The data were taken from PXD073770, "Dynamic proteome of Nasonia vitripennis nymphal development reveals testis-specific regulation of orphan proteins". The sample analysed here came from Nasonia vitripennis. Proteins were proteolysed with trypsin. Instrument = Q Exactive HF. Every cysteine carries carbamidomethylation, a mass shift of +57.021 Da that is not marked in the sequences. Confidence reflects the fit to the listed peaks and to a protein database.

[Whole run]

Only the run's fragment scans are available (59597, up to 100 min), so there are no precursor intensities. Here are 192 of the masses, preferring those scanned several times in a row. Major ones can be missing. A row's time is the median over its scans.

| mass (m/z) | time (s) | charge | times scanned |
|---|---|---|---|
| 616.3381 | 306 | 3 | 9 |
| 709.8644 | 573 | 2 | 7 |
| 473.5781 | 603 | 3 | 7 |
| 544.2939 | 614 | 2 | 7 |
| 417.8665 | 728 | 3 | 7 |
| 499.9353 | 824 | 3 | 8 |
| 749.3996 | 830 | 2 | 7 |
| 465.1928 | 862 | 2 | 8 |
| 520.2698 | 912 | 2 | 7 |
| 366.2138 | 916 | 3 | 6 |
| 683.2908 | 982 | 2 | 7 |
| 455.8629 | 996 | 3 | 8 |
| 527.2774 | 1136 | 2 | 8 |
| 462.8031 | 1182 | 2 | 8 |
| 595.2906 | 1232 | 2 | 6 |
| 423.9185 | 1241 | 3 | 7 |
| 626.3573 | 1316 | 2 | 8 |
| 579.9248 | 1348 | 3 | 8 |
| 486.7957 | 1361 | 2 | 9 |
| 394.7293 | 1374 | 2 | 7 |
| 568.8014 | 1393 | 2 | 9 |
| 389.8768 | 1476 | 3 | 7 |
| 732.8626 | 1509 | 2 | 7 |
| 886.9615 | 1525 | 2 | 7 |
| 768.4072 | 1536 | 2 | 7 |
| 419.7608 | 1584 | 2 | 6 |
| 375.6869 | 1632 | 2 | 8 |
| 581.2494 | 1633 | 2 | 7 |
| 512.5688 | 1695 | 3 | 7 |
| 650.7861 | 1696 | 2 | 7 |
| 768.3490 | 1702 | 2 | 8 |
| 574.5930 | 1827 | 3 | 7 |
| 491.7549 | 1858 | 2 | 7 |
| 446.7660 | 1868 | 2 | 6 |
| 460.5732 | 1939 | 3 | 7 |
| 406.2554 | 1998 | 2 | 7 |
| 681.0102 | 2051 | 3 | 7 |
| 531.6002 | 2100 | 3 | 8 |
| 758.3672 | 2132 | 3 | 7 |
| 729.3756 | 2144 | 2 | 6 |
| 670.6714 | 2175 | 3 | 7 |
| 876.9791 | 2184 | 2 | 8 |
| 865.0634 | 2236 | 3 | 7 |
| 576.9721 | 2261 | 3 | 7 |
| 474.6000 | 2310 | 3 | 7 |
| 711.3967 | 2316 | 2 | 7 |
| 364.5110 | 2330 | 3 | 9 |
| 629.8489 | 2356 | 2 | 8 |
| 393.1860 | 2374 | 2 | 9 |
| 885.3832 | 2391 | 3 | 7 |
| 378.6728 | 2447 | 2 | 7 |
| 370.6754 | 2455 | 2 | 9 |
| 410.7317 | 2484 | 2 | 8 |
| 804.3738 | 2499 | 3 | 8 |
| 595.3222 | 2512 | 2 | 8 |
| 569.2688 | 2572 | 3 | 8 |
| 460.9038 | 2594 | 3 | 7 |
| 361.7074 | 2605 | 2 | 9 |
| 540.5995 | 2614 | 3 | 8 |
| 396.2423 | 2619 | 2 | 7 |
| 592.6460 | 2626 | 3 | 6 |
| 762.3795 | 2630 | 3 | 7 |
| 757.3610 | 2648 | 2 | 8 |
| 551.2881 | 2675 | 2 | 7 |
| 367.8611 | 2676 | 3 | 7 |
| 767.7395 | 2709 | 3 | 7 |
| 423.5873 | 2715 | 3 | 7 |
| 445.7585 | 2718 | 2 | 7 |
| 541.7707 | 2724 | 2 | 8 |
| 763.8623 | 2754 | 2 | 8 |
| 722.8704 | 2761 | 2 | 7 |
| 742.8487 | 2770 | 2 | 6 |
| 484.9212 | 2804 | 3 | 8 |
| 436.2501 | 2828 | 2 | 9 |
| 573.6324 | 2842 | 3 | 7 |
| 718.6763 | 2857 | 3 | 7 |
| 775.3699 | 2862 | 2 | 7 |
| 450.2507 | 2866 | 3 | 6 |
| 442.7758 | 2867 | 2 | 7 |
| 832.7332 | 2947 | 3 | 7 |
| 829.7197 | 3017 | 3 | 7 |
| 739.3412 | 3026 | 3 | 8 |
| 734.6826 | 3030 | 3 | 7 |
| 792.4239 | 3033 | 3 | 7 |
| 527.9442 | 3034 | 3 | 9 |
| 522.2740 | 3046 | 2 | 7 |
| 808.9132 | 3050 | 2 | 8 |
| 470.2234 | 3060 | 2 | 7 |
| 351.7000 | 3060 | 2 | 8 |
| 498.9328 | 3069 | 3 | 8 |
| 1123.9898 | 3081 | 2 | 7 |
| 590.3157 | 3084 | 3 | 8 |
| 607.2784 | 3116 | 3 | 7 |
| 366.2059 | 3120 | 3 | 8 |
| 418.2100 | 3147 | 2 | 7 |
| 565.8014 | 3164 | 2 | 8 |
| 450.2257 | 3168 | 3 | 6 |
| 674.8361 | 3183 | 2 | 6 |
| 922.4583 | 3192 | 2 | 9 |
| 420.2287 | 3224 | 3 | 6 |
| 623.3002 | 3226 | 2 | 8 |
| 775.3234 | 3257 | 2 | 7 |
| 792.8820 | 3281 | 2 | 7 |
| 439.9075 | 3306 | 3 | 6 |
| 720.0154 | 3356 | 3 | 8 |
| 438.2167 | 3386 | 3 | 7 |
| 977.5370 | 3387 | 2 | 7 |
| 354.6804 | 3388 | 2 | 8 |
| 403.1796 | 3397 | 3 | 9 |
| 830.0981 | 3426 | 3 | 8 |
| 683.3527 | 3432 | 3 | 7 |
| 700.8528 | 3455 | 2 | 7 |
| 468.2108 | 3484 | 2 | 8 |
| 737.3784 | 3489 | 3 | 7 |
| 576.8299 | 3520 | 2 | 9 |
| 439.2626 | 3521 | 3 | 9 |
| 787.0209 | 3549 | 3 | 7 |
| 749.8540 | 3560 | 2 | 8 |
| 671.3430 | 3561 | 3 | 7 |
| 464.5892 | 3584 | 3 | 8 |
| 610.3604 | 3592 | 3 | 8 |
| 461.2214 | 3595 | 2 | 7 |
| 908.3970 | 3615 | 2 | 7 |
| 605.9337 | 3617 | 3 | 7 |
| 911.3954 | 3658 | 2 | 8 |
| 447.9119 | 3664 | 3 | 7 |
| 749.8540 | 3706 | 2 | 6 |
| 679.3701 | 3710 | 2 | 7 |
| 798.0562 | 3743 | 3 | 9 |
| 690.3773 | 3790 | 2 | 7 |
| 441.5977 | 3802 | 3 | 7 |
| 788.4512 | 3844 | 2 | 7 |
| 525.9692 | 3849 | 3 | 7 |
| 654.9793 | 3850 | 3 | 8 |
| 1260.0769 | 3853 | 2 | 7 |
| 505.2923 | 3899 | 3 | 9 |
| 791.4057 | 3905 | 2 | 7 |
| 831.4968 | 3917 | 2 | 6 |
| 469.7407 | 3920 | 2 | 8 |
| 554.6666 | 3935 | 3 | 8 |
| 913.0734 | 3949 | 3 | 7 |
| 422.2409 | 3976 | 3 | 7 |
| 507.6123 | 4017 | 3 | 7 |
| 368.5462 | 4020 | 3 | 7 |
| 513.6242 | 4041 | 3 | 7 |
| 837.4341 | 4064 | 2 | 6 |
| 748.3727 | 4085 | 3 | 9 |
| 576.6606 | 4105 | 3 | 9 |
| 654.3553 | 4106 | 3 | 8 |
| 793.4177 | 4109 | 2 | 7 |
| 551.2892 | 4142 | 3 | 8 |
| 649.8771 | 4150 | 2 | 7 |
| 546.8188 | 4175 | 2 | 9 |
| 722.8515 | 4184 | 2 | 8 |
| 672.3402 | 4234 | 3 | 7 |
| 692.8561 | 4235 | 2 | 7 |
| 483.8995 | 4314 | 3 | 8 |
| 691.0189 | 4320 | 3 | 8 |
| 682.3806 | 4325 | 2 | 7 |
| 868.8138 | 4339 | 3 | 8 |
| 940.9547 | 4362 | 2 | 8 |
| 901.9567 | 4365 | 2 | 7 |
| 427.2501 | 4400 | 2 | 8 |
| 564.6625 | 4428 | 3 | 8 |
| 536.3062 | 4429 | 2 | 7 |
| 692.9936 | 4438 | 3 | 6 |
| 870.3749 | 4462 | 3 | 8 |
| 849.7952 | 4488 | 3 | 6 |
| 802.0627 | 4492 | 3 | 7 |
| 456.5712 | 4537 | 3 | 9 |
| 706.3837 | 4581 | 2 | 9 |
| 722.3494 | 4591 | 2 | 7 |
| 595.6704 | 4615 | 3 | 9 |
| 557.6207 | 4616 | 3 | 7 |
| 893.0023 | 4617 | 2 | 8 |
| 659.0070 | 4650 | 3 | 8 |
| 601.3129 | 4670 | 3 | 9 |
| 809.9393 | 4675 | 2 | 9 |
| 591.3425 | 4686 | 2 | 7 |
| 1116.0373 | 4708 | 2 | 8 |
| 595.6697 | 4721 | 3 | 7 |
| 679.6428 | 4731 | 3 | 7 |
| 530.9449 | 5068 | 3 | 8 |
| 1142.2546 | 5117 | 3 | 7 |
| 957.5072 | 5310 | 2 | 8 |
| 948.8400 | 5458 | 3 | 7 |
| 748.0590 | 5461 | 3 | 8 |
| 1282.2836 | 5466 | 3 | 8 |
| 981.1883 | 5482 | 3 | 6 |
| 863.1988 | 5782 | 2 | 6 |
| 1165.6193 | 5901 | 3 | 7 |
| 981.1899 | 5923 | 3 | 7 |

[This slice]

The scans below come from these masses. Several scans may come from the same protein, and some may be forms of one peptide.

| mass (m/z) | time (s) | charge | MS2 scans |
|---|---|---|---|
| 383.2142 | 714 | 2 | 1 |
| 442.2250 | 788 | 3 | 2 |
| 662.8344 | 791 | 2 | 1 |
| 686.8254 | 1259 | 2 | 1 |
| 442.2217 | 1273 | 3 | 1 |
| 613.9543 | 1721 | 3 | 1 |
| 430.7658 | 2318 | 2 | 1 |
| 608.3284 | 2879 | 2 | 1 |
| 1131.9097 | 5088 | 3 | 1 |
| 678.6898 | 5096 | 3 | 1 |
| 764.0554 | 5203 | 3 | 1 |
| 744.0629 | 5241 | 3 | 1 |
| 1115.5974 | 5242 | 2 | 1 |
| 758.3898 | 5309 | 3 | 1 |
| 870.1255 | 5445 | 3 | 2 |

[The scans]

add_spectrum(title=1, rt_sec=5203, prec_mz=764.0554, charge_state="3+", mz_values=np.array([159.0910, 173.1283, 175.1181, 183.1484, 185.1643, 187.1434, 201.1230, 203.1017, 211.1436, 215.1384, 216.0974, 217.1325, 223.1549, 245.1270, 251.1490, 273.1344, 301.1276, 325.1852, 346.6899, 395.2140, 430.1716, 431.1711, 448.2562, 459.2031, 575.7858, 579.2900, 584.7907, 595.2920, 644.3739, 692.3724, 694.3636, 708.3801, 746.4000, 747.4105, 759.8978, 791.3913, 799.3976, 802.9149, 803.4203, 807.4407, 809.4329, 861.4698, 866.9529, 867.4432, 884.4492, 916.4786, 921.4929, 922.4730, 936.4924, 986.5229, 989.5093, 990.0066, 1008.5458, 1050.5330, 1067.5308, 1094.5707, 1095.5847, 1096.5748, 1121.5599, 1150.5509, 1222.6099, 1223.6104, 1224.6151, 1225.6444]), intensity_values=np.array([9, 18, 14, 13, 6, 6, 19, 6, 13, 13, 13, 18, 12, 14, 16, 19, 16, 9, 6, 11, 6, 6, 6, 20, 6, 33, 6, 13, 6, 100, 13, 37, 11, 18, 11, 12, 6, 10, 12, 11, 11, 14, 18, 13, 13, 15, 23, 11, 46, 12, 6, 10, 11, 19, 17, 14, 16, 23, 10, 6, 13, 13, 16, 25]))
ID: HIAQELPFMTAENVIM[+15.9949]AMVK as its M+1 isotope
How sure: 90%
Other contenders: HIAQELPFMTAENVIMAM[+15.9949]VK as its M+1 isotope [5%]
These differ only in where the modification sits.
Assignments for the first candidate:
| m/z | ion |
|---|---|
| 448.2562 | y4 |
| 595.2920 | y5 |
| 708.3801 | y6 |
| 807.4407 | y7 |
| 921.4929 | y8 |
| 1050.5330 | y9 |
| 1121.5599 | y10 |
| 1222.6099 | y11 |
| 799.3976 | y14++ |
| 251.1490 | b2 |
| 579.2900 | b5 |
| 692.3724 | b6 |
| 346.6899 | b6++ |
| 395.2140 | b7++ |
| 936.4924 | b8 |
| 1067.5308 | b9 |
| 584.7907 | b10++ |
| 791.3913 | b14++ |
| 644.3739 | y6-CH4SO |
| 1150.5509 | b10-H2O |
| 575.7858 | b10-H2O++ |
| 223.1549 | a2 |
| 183.1484 | int LP-CO |
| 211.1436 | int LP |
| 217.1325 | int PF-CO |
| 245.1270 | int PF |
| 1223.6104 | y11 13C |
| 1224.6151 | y11 13C2 |

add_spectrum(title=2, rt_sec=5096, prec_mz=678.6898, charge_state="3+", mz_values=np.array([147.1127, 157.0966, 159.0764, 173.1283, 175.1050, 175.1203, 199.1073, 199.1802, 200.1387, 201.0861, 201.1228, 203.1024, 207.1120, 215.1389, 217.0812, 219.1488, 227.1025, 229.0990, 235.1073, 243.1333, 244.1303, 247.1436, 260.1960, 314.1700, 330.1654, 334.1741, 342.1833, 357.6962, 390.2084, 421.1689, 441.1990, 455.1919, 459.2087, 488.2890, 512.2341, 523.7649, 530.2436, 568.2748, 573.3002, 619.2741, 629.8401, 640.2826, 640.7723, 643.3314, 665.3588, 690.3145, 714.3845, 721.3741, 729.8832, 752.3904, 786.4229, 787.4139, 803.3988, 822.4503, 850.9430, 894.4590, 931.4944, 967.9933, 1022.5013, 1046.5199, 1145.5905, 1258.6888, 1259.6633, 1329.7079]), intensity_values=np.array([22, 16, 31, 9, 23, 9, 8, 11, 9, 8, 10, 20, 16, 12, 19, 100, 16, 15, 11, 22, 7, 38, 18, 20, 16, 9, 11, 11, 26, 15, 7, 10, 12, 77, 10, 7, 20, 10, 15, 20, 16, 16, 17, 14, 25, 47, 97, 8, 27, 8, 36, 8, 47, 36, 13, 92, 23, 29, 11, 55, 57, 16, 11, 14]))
ID: VFSELEAIVDKLANDSQR
How sure: 99%
Assignments:
| m/z | ion |
|---|---|
| 175.1203 | y1 |
| 390.2084 | y3 |
| 619.2741 | y5 |
| 690.3145 | y6 |
| 803.3988 | y7 |
| 931.4944 | y8 |
| 1046.5199 | y9 |
| 523.7649 | y9++ |
| 1145.5905 | y10 |
| 573.3002 | y10++ |
| 629.8401 | y11++ |
| 1329.7079 | y12 |
| 665.3588 | y12++ |
| 729.8832 | y13++ |
| 786.4229 | y14++ |
| 850.9430 | y15++ |
| 894.4590 | y16++ |
| 967.9933 | y17++ |
| 247.1436 | b2 |
| 334.1741 | b3 |
| 219.1488 | a2 |
| 201.0861 | int EA |
| 207.1120 | int FS-CO |
| 215.1389 | int EL-CO |
| 217.0812 | int SE |
| 235.1073 | int FS |
| 243.1333 | int EL |
| 244.1303 | int DK |
| 314.1700 | int LEA |
| 330.1654 | int SEL |
| 459.2087 | int SELE |

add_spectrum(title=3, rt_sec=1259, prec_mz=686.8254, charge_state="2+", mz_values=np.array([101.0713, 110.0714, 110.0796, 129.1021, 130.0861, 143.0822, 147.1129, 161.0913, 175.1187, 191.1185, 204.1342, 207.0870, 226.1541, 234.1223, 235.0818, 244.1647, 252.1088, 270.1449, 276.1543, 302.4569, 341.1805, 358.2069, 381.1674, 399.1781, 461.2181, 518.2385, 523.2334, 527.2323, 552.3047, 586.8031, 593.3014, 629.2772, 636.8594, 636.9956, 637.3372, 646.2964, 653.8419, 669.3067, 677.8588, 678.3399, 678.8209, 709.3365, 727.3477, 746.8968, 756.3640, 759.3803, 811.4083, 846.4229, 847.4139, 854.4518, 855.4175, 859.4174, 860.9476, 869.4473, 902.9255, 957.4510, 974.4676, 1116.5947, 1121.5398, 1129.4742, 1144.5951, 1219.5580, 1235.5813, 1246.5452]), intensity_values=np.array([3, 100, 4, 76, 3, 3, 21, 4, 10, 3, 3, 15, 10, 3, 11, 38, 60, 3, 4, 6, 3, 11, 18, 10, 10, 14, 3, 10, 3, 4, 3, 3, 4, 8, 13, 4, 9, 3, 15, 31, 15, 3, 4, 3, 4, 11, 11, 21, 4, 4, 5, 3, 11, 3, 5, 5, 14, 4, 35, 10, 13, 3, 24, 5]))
ID: HNFQSLQCNPK
How sure: 99%
Assignments:
| m/z | ion |
|---|---|
| 147.1129 | y1 |
| 244.1647 | y2 |
| 358.2069 | y3 |
| 518.2385 | y4 |
| 646.2964 | y5 |
| 759.3803 | y6 |
| 846.4229 | y7 |
| 974.4676 | y8 |
| 1121.5398 | y9 |
| 1235.5813 | y10 |
| 252.1088 | b2 |
| 399.1781 | b3 |
| 527.2323 | b4 |
| 727.3477 | b6 |
| 855.4175 | b7 |
| 1129.4742 | b9 |
| 129.1021 | y1-H2O |
| 130.0861 | y1-NH3 |
| 226.1541 | y2-H2O |
| 341.1805 | y3-NH3 |
| 629.2772 | y5-NH3 |
| 957.4510 | y8-NH3 |
| 235.0818 | b2-NH3 |
| 381.1674 | b3-H2O |
| 709.3365 | b6-H2O |
| 101.0713 | Q immonium |
| 110.0714 | H immonium |

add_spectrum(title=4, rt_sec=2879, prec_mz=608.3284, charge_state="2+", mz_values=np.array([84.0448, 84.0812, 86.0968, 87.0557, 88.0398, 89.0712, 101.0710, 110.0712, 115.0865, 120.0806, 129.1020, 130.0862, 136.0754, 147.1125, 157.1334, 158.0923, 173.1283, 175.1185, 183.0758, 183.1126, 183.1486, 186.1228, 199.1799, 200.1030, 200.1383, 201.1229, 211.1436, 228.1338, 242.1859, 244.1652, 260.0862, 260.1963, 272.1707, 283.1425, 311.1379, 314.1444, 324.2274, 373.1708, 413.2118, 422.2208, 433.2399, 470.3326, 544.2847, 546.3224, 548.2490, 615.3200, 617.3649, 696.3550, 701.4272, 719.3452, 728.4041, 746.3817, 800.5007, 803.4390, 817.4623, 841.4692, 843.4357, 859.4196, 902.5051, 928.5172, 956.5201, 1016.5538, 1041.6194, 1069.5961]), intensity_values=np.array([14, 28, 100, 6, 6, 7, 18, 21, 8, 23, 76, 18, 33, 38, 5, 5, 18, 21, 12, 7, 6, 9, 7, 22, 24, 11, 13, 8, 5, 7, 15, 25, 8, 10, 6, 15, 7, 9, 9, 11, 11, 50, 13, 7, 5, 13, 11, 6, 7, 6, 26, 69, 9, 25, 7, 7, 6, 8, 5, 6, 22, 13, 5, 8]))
ID: AQNVWALSAQK
How sure: 99%
Assignments:
| m/z | ion |
|---|---|
| 147.1125 | y1 |
| 433.2399 | y4 |
| 546.3224 | y5 |
| 617.3649 | y6 |
| 803.4390 | y7 |
| 902.5051 | y8 |
| 1016.5538 | y9 |
| 200.1030 | b2 |
| 314.1444 | b3 |
| 413.2118 | b4 |
| 129.1020 | y1-H2O |
| 130.0862 | y1-NH3 |
| 183.0758 | b2-NH3 |
| 84.0448 | Q-NH3 immonium |
| 84.0812 | K-NH3 immonium |
| 86.0968 | L/I immonium |
| 87.0557 | N immonium |
| 101.0710 | Q immonium |

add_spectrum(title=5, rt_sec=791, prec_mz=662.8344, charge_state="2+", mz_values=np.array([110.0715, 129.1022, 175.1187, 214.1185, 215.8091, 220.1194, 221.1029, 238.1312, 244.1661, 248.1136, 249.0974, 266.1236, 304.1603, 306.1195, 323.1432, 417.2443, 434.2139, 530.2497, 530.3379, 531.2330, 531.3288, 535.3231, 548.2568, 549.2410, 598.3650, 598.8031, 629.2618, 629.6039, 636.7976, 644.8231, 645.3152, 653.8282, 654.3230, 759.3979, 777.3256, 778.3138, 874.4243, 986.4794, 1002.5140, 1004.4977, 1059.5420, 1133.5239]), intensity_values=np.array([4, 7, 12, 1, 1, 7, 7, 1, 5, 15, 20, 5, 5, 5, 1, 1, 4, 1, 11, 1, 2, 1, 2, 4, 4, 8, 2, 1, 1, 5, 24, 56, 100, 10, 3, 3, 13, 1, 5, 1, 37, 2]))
ID: QHGKDNDLIER
How sure: 99%
Assignments:
| m/z | ion |
|---|---|
| 175.1187 | y1 |
| 304.1603 | y2 |
| 417.2443 | y3 |
| 759.3979 | y6 |
| 874.4243 | y7 |
| 1002.5140 | y8 |
| 1059.5420 | y9 |
| 598.8031 | y10++ |
| 266.1236 | b2 |
| 323.1432 | b3 |
| 248.1136 | b2-H2O |
| 249.0974 | b2-NH3 |
| 306.1195 | b3-NH3 |
| 434.2139 | b4-NH3 |
| 548.2568 | b5-H2O |
| 549.2410 | b5-NH3 |
| 777.3256 | b7-H2O |
| 778.3138 | b7-NH3 |
| 1133.5239 | b10-NH3 |
| 238.1312 | a2 |
| 653.8282 | precursor-H2O++ |
| 654.3230 | precursor-NH3++ |
| 110.0715 | H immonium |

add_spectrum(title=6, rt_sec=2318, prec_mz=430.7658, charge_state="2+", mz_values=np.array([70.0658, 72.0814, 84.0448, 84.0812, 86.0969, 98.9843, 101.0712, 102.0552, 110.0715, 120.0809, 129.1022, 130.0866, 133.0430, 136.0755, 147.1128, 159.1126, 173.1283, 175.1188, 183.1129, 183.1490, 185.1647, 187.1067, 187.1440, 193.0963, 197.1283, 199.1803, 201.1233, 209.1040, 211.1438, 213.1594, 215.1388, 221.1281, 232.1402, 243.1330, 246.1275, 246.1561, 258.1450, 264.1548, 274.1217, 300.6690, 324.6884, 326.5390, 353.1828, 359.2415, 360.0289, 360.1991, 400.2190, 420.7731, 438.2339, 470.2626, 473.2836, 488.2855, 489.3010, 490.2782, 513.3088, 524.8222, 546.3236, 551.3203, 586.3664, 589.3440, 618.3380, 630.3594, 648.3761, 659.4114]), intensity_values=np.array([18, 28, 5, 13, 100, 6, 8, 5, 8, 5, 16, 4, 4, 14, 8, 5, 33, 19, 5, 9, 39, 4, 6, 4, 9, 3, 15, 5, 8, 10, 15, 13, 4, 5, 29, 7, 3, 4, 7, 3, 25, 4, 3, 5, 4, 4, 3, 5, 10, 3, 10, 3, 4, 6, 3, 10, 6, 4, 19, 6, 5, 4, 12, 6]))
ID: LVPLYQK
How sure: 99%
Assignments:
| m/z | ion |
|---|---|
| 147.1128 | y1 |
| 438.2339 | y3 |
| 551.3203 | y4 |
| 648.3761 | y5 |
| 324.6884 | y5++ |
| 213.1594 | b2 |
| 586.3664 | b5 |
| 129.1022 | y1-H2O |
| 130.0866 | y1-NH3 |
| 258.1450 | y2-NH3 |
| 185.1647 | a2 |
| 183.1490 | int PL-CO |
| 197.1283 | int VP |
| 211.1438 | int PL |
| 70.0658 | P immonium |
| 72.0814 | V immonium |
| 84.0448 | Q-NH3 immonium |
| 84.0812 | K-NH3 immonium |
| 86.0969 | L/I immonium |
| 101.0712 | Q immonium |
| 136.0755 | Y immonium |

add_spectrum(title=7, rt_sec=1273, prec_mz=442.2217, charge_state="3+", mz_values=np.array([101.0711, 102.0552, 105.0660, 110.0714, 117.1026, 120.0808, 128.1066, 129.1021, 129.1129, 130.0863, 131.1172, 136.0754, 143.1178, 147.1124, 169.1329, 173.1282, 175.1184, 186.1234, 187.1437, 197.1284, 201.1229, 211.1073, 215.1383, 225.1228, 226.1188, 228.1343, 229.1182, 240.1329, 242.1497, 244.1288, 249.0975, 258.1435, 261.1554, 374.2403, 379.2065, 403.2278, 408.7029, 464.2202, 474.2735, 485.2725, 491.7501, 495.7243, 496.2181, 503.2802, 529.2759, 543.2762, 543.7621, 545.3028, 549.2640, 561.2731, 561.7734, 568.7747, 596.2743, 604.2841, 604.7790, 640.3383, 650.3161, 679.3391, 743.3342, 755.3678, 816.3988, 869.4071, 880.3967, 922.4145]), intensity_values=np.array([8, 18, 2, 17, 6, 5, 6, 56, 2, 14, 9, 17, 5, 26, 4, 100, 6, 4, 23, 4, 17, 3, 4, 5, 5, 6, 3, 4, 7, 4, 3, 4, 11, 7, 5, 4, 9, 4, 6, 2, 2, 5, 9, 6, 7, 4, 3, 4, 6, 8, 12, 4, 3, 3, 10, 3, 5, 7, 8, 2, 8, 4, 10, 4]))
ID: VQDLNDHNLEK
How sure: 99%
Assignments:
| m/z | ion |
|---|---|
| 147.1124 | y1 |
| 503.2802 | y4 |
| 640.3383 | y5 |
| 755.3678 | y6 |
| 869.4071 | y7 |
| 491.7501 | y8++ |
| 549.2640 | y9++ |
| 228.1343 | b2 |
| 129.1021 | y1-H2O |
| 130.0863 | y1-NH3 |
| 258.1435 | y2-H2O |
| 485.2725 | y4-H2O |
| 604.2841 | y10-H2O++ |
| 604.7790 | y10-NH3++ |
| 211.1073 | b2-NH3 |
| 101.0711 | Q immonium |
| 102.0552 | E immonium |
| 110.0714 | H immonium |

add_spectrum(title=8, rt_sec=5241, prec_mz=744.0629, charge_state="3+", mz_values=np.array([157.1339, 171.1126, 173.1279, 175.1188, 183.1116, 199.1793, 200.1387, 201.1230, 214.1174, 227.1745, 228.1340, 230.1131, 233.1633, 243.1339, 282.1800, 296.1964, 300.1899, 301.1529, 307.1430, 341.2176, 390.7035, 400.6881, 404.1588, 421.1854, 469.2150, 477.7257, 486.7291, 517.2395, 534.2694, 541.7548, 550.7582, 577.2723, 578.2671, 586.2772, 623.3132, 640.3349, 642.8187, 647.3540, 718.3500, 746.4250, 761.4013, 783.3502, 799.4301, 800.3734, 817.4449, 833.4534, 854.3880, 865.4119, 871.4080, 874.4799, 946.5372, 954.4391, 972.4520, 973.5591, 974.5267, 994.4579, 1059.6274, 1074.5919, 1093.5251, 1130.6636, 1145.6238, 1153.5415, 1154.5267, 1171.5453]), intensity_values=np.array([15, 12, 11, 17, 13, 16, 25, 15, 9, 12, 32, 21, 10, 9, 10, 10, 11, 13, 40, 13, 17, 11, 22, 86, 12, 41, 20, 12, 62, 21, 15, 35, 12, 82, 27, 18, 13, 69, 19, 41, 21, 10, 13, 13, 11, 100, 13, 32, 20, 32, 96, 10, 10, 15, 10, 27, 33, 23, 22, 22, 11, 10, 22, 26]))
ID: QVINNACATQAILSVLLNCK
How sure: 99%
Assignments:
| m/z | ion |
|---|---|
| 307.1430 | y2 |
| 421.1854 | y3 |
| 534.2694 | y4 |
| 647.3540 | y5 |
| 746.4250 | y6 |
| 833.4534 | y7 |
| 946.5372 | y8 |
| 1059.6274 | y9 |
| 1130.6636 | y10 |
| 228.1340 | b2 |
| 341.2176 | b3 |
| 640.3349 | b6 |
| 800.3734 | b7 |
| 871.4080 | b8 |
| 972.4520 | b9 |
| 1171.5453 | b11 |
| 404.1588 | y3-NH3 |
| 517.2395 | y4-NH3 |
| 623.3132 | b6-NH3 |
| 783.3502 | b7-NH3 |
| 854.3880 | b8-NH3 |
| 954.4391 | b9-H2O |
| 1153.5415 | b11-H2O |
| 1154.5267 | b11-NH3 |
| 200.1387 | a2 |
| 173.1279 | int LS-CO |
| 183.1116 | int LS-H2O |
| 199.1793 | int IL-CO |
| 201.1230 | int LS |
| 227.1745 | int IL |
| 230.1131 | int TQ |
| 282.1800 | int LSV-H2O |
| 300.1899 | int LSV |
| 301.1529 | int ATQ |

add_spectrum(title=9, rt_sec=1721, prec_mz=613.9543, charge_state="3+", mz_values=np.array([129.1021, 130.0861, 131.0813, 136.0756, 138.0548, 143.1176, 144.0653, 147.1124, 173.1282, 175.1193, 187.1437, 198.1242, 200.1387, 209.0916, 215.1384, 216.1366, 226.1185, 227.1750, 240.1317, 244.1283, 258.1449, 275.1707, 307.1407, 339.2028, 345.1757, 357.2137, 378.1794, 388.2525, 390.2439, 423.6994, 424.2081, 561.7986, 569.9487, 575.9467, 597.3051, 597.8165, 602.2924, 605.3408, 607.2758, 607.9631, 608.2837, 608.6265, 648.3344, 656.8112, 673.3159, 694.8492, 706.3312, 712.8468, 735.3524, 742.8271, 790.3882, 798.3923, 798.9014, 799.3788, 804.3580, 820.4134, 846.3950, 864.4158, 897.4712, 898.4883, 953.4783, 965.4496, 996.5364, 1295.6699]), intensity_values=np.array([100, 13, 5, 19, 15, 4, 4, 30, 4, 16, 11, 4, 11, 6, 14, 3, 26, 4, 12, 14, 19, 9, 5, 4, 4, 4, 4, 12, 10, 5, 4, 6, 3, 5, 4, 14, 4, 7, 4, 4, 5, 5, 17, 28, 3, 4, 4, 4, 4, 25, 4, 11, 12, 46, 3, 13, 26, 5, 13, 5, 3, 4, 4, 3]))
ID: unknown

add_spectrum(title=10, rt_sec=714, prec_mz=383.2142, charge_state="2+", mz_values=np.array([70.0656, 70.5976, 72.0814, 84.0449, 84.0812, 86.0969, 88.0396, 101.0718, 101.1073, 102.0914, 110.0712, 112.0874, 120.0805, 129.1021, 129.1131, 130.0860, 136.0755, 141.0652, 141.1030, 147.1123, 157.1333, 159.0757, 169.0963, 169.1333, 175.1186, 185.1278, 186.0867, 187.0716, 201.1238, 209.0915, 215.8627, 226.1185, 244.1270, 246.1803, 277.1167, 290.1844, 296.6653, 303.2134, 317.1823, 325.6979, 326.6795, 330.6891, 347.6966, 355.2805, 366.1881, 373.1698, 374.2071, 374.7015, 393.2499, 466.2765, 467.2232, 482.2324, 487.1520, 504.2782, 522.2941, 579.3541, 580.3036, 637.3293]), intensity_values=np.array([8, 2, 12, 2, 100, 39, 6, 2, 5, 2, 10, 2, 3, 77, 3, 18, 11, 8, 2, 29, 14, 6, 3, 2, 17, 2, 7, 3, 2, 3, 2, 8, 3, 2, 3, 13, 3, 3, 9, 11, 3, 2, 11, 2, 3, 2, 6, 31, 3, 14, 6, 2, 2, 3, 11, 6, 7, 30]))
ID: unassigned

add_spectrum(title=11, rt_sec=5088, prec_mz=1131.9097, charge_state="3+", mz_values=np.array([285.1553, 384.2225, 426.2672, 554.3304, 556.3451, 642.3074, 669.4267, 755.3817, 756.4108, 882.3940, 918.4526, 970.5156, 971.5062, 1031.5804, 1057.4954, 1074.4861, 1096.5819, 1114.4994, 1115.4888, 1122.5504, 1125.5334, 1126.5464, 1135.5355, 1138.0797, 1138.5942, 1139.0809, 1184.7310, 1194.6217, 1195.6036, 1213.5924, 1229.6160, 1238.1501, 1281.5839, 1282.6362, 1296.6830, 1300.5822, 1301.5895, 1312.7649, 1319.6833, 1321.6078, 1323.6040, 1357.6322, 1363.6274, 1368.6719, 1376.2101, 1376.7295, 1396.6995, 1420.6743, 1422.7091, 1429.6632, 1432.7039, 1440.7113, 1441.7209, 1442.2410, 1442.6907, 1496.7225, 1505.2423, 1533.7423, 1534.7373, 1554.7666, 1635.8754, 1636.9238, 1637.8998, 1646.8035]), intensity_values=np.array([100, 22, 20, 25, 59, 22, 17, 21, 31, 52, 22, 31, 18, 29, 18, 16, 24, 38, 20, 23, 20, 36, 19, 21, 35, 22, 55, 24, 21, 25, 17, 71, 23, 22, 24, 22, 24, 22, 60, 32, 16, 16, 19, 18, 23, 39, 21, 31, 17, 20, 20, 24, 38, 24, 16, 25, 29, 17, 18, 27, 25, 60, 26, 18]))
ID: GVQVEELYSLDDDQFENVKPIHGLIFLFK as its M+1 isotope
How sure: 90%
Assignments:
| m/z | ion |
|---|---|
| 554.3304 | y4 |
| 1184.7310 | y10 |
| 1138.0797 | y19++ |
| 1194.6217 | y20++ |
| 1238.1501 | y21++ |
| 1319.6833 | y22++ |
| 1376.2101 | y23++ |
| 1505.2423 | y25++ |
| 285.1553 | b3 |
| 384.2225 | b4 |
| 642.3074 | b6 |
| 755.3817 | b7 |
| 918.4526 | b8 |
| 1229.6160 | y21-NH3++ |

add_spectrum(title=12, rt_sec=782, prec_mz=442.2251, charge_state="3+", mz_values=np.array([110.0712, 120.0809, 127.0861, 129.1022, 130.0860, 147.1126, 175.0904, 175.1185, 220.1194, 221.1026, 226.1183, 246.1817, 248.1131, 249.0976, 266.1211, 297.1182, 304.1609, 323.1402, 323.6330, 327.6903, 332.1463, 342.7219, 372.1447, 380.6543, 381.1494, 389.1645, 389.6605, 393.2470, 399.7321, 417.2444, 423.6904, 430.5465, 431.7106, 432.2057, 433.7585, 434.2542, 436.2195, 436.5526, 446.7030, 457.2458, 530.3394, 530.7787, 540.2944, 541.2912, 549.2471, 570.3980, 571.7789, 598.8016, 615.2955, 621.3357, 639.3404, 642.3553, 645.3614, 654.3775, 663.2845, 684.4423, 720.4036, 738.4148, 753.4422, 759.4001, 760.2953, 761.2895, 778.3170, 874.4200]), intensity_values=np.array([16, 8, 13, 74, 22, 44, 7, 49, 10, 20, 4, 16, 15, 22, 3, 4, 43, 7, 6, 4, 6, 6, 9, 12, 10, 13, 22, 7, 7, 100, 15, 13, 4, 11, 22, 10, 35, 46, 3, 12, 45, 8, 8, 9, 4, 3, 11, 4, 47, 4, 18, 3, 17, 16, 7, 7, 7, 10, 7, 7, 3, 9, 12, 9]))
The same neutral mass as scan 5, at another charge and at about the same time. Shared peaks include scan 5's b2, b3, y1, y2, y3, y6, y7 and y10++.
ID: QHGKDNDLIER
How sure: 99%
Assignments:
| m/z | ion |
|---|---|
| 175.1185 | y1 |
| 304.1609 | y2 |
| 417.2444 | y3 |
| 530.3394 | y4 |
| 645.3614 | y5 |
| 759.4001 | y6 |
| 874.4200 | y7 |
| 598.8016 | y10++ |
| 266.1211 | b2 |
| 323.1402 | b3 |
| 248.1131 | b2-H2O |
| 249.0976 | b2-NH3 |
| 549.2471 | b5-NH3 |
| 663.2845 | b6-NH3 |
| 332.1463 | b6-NH3++ |
| 778.3170 | b7-NH3 |
| 389.1645 | b7-H2O++ |
| 389.6605 | b7-NH3++ |
| 436.2195 | precursor-H2O+++ |
| 436.5526 | precursor-NH3+++ |
| 110.0712 | H immonium |

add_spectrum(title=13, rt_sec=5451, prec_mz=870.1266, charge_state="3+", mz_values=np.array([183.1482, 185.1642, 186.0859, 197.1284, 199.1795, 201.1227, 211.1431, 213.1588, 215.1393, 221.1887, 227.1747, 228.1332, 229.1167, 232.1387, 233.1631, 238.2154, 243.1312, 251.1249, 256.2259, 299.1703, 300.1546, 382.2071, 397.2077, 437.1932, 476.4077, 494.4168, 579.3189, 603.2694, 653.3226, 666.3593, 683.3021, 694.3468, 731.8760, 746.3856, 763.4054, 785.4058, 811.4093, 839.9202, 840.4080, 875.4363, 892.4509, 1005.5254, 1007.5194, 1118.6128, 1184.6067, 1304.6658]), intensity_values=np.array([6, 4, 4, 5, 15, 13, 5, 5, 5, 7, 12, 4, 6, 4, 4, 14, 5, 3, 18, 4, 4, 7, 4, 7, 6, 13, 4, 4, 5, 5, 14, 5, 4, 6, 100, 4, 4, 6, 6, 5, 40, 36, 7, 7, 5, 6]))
ID: DKYFEPILGQLDALLEPSTFVGR
How sure: 90%
Assignments:
| m/z | ion |
|---|---|
| 232.1387 | y2 |
| 579.3189 | y5 |
| 666.3593 | y6 |
| 763.4054 | y7 |
| 382.2071 | y7++ |
| 892.4509 | y8 |
| 1005.5254 | y9 |
| 1118.6128 | y10 |
| 683.3021 | b5 |
| 1304.6658 | b11 |
| 746.3856 | y7-NH3 |
| 875.4363 | b7-H2O |
| 183.1482 | int PI-CO |
| 186.0859 | int GQ |
| 199.1795 | int IL-CO |
| 201.1227 | int LD-CO |
| 211.1431 | int PI |
| 215.1393 | int LE-CO |
| 227.1747 | int IL |
| 229.1167 | int LD |
| 243.1312 | int LE |
| 299.1703 | int LGQ |
| 300.1546 | int LDA |

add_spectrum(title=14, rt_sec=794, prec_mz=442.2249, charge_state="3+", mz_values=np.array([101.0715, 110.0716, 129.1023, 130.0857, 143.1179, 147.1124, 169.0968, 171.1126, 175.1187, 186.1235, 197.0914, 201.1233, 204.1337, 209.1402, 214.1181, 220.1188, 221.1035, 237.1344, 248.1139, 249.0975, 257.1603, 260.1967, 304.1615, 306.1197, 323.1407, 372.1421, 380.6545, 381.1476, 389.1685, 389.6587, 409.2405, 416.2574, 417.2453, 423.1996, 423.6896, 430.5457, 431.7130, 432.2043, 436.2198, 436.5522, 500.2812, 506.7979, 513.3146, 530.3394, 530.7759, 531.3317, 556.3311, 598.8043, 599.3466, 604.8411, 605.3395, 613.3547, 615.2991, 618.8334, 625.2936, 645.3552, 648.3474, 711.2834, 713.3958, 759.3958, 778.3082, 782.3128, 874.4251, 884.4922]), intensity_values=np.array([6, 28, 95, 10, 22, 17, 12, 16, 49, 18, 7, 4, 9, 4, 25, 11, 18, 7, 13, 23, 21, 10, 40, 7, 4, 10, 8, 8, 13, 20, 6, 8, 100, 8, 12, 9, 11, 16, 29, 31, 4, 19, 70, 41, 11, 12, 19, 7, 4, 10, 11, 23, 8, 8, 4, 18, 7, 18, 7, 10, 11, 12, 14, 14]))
The same precursor as scan 12 and at about the same time. Shared peaks include scan 12's y1, y2, y3, y5, y6, y7 and y10++.
ID: QHGKDNDLIER
How sure: 99%
Assignments:
| m/z | ion |
|---|---|
| 175.1187 | y1 |
| 304.1615 | y2 |
| 417.2453 | y3 |
| 645.3552 | y5 |
| 759.3958 | y6 |
| 874.4251 | y7 |
| 598.8043 | y10++ |
| 248.1139 | b2-H2O |
| 249.0975 | b2-NH3 |
| 306.1197 | b3-NH3 |
| 778.3082 | b7-NH3 |
| 389.1685 | b7-H2O++ |
| 389.6587 | b7-NH3++ |
| 101.0715 | a1 |
| 436.2198 | precursor-H2O+++ |
| 436.5522 | precursor-NH3+++ |
| 186.1235 | int GK |
| 110.0716 | H immonium |

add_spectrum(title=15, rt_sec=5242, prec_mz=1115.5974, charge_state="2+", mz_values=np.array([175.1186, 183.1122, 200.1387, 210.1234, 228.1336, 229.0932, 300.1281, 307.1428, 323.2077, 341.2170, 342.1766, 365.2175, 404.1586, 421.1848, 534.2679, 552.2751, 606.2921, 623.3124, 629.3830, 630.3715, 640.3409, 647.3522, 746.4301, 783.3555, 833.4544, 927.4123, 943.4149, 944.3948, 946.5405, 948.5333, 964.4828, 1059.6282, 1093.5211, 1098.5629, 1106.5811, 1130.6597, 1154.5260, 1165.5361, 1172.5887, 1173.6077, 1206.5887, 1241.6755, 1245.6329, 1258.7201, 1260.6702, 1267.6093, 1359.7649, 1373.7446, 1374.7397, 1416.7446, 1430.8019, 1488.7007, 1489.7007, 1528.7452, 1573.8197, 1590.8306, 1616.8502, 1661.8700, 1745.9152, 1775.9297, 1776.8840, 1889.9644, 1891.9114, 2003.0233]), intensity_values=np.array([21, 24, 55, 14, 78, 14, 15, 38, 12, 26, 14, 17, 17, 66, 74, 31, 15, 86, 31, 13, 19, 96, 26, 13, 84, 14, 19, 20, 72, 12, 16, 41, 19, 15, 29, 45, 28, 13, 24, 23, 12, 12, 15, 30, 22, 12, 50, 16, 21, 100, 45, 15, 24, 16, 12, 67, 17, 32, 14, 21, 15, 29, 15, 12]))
Same neutral mass as scan 8, in a different charge state and at about the same time. Recurring here: that scan's y3, y4, y5, y6, y7, y8, y9 and y10.
ID: QVINNACATQAILSVLLNCK
How sure: 90%
Assignments:
| m/z | ion |
|---|---|
| 307.1428 | y2 |
| 421.1848 | y3 |
| 534.2679 | y4 |
| 647.3522 | y5 |
| 746.4301 | y6 |
| 833.4544 | y7 |
| 946.5405 | y8 |
| 1059.6282 | y9 |
| 1130.6597 | y10 |
| 1258.7201 | y11 |
| 1359.7649 | y12 |
| 1430.8019 | y13 |
| 1590.8306 | y14 |
| 1661.8700 | y15 |
| 1775.9297 | y16 |
| 1889.9644 | y17 |
| 2003.0233 | y18 |
| 228.1336 | b2 |
| 341.2170 | b3 |
| 640.3409 | b6 |
| 404.1586 | y3-NH3 |
| 1241.6755 | y11-NH3 |
| 1573.8197 | y14-NH3 |
| 210.1234 | b2-H2O |
| 323.2077 | b3-H2O |
| 552.2751 | b5-NH3 |
| 623.3124 | b6-NH3 |
| 783.3555 | b7-NH3 |
| 1154.5260 | b11-NH3 |
| 1267.6093 | b12-NH3 |
| 200.1387 | a2 |
| 1106.5811 | precursor-H2O++ |
| 229.0932 | int NN |
| 300.1281 | int NNA |
| 342.1766 | int INN |

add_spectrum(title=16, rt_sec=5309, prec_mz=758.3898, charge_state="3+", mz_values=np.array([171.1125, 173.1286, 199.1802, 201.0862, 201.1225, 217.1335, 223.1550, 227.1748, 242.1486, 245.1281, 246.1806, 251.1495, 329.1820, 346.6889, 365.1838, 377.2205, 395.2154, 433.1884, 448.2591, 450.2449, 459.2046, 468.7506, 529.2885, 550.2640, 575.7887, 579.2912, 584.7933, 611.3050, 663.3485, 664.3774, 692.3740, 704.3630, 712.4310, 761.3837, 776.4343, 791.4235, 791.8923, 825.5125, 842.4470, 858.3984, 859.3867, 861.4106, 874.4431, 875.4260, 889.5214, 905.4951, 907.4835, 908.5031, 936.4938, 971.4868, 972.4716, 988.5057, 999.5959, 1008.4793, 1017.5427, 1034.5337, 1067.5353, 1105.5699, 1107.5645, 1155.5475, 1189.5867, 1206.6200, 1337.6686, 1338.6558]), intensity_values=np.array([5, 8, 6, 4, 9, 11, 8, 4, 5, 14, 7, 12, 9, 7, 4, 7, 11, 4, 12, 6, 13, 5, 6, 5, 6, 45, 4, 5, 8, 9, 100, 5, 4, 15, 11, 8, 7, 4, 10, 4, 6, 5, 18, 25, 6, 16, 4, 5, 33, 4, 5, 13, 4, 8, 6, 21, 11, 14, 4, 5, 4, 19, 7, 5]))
ID: HIAQELPFMTAENVIMAMVK
How sure: 98%
Assignments:
| m/z | ion |
|---|---|
| 246.1806 | y2 |
| 377.2205 | y3 |
| 448.2591 | y4 |
| 905.4951 | y8 |
| 1034.5337 | y9 |
| 1105.5699 | y10 |
| 1206.6200 | y11 |
| 1337.6686 | y12 |
| 251.1495 | b2 |
| 450.2449 | b4 |
| 579.2912 | b5 |
| 692.3740 | b6 |
| 346.6889 | b6++ |
| 395.2154 | b7++ |
| 936.4938 | b8 |
| 468.7506 | b8++ |
| 1067.5353 | b9 |
| 584.7933 | b10++ |
| 1189.5867 | y11-NH3 |
| 575.7887 | b10-H2O++ |
| 611.3050 | b11-H2O++ |
| 223.1550 | a2 |
| 664.3774 | a6 |
| 908.5031 | a8 |
| 201.0862 | int AE |
| 217.1335 | int PF-CO |
| 245.1281 | int PF |

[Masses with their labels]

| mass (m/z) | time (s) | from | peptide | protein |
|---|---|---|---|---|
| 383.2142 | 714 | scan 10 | unassigned | - |
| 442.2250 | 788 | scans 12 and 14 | QHGKDNDLIER | Adenylosuccinate lyase (A0A7M7LMV5) |
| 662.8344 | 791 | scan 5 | QHGKDNDLIER | Adenylosuccinate lyase (A0A7M7LMV5) |
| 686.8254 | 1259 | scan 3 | HNFQSLQCNPK | Endophilin-A (A0A7M7GEB0) |
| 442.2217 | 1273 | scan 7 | VQDLNDHNLEK | DnaJ homolog subfamily C member 10 (A0A7M7G7L2) |
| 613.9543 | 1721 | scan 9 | unassigned | - |
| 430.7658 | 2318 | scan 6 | LVPLYQK | Ubiquitin carboxyl-terminal hydrolase (A0A7M7GH14) |
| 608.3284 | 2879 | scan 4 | AQNVWALSAQK | DnaJ homolog subfamily C member 10 (A0A7M7G7L2) |
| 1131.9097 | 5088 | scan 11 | GVQVEELYSLDDDQFENVKPIHGLIFLFK as its M+1 isotope | Ubiquitin carboxyl-terminal hydrolase (A0A7M7GH14) |
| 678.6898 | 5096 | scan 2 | VFSELEAIVDKLANDSQR | Endophilin-A (A0A7M7GEB0) |
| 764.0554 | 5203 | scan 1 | HIAQELPFMTAENVIM[+15.9949]AMVK as its M+1 isotope (site uncertain) | Adenylosuccinate lyase (A0A7M7LMV5) |
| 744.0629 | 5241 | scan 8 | QVINNACATQAILSVLLNCK | Ubiquitin carboxyl-terminal hydrolase (A0A7M7GH14) |
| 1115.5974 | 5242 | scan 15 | QVINNACATQAILSVLLNCK | Ubiquitin carboxyl-terminal hydrolase (A0A7M7GH14) |
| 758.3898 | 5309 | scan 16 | HIAQELPFMTAENVIMAMVK | Adenylosuccinate lyase (A0A7M7LMV5) |
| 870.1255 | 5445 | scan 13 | DKYFEPILGQLDALLEPSTFVGR | Adenylosuccinate lyase (A0A7M7LMV5) |

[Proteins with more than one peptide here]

- Scans 1, 5, 12, 13, 14 and 16: 3 peptides of Adenylosuccinate lyase (100124133, A0A7M7LMV5). These scans cover residues 369-388, 413-423 and 427-449 of its 481 residues.
- Scans 2 and 3: 2 peptides of Endophilin-A (A0A7M7GEB0). These scans cover residues 150-160 and 224-241 of its 433 residues.
- Scans 4 and 7: 2 peptides of DnaJ homolog subfamily C member 10 (A0A7M7G7L2). These scans cover residues 439-449 and 665-675 of its 784 residues.
- Scans 6, 8, 11 and 15: 3 peptides of Ubiquitin carboxyl-terminal hydrolase (100113979, A0A7M7GH14). These scans cover residues 29-57, 82-101 and 290-296 of its 311 residues.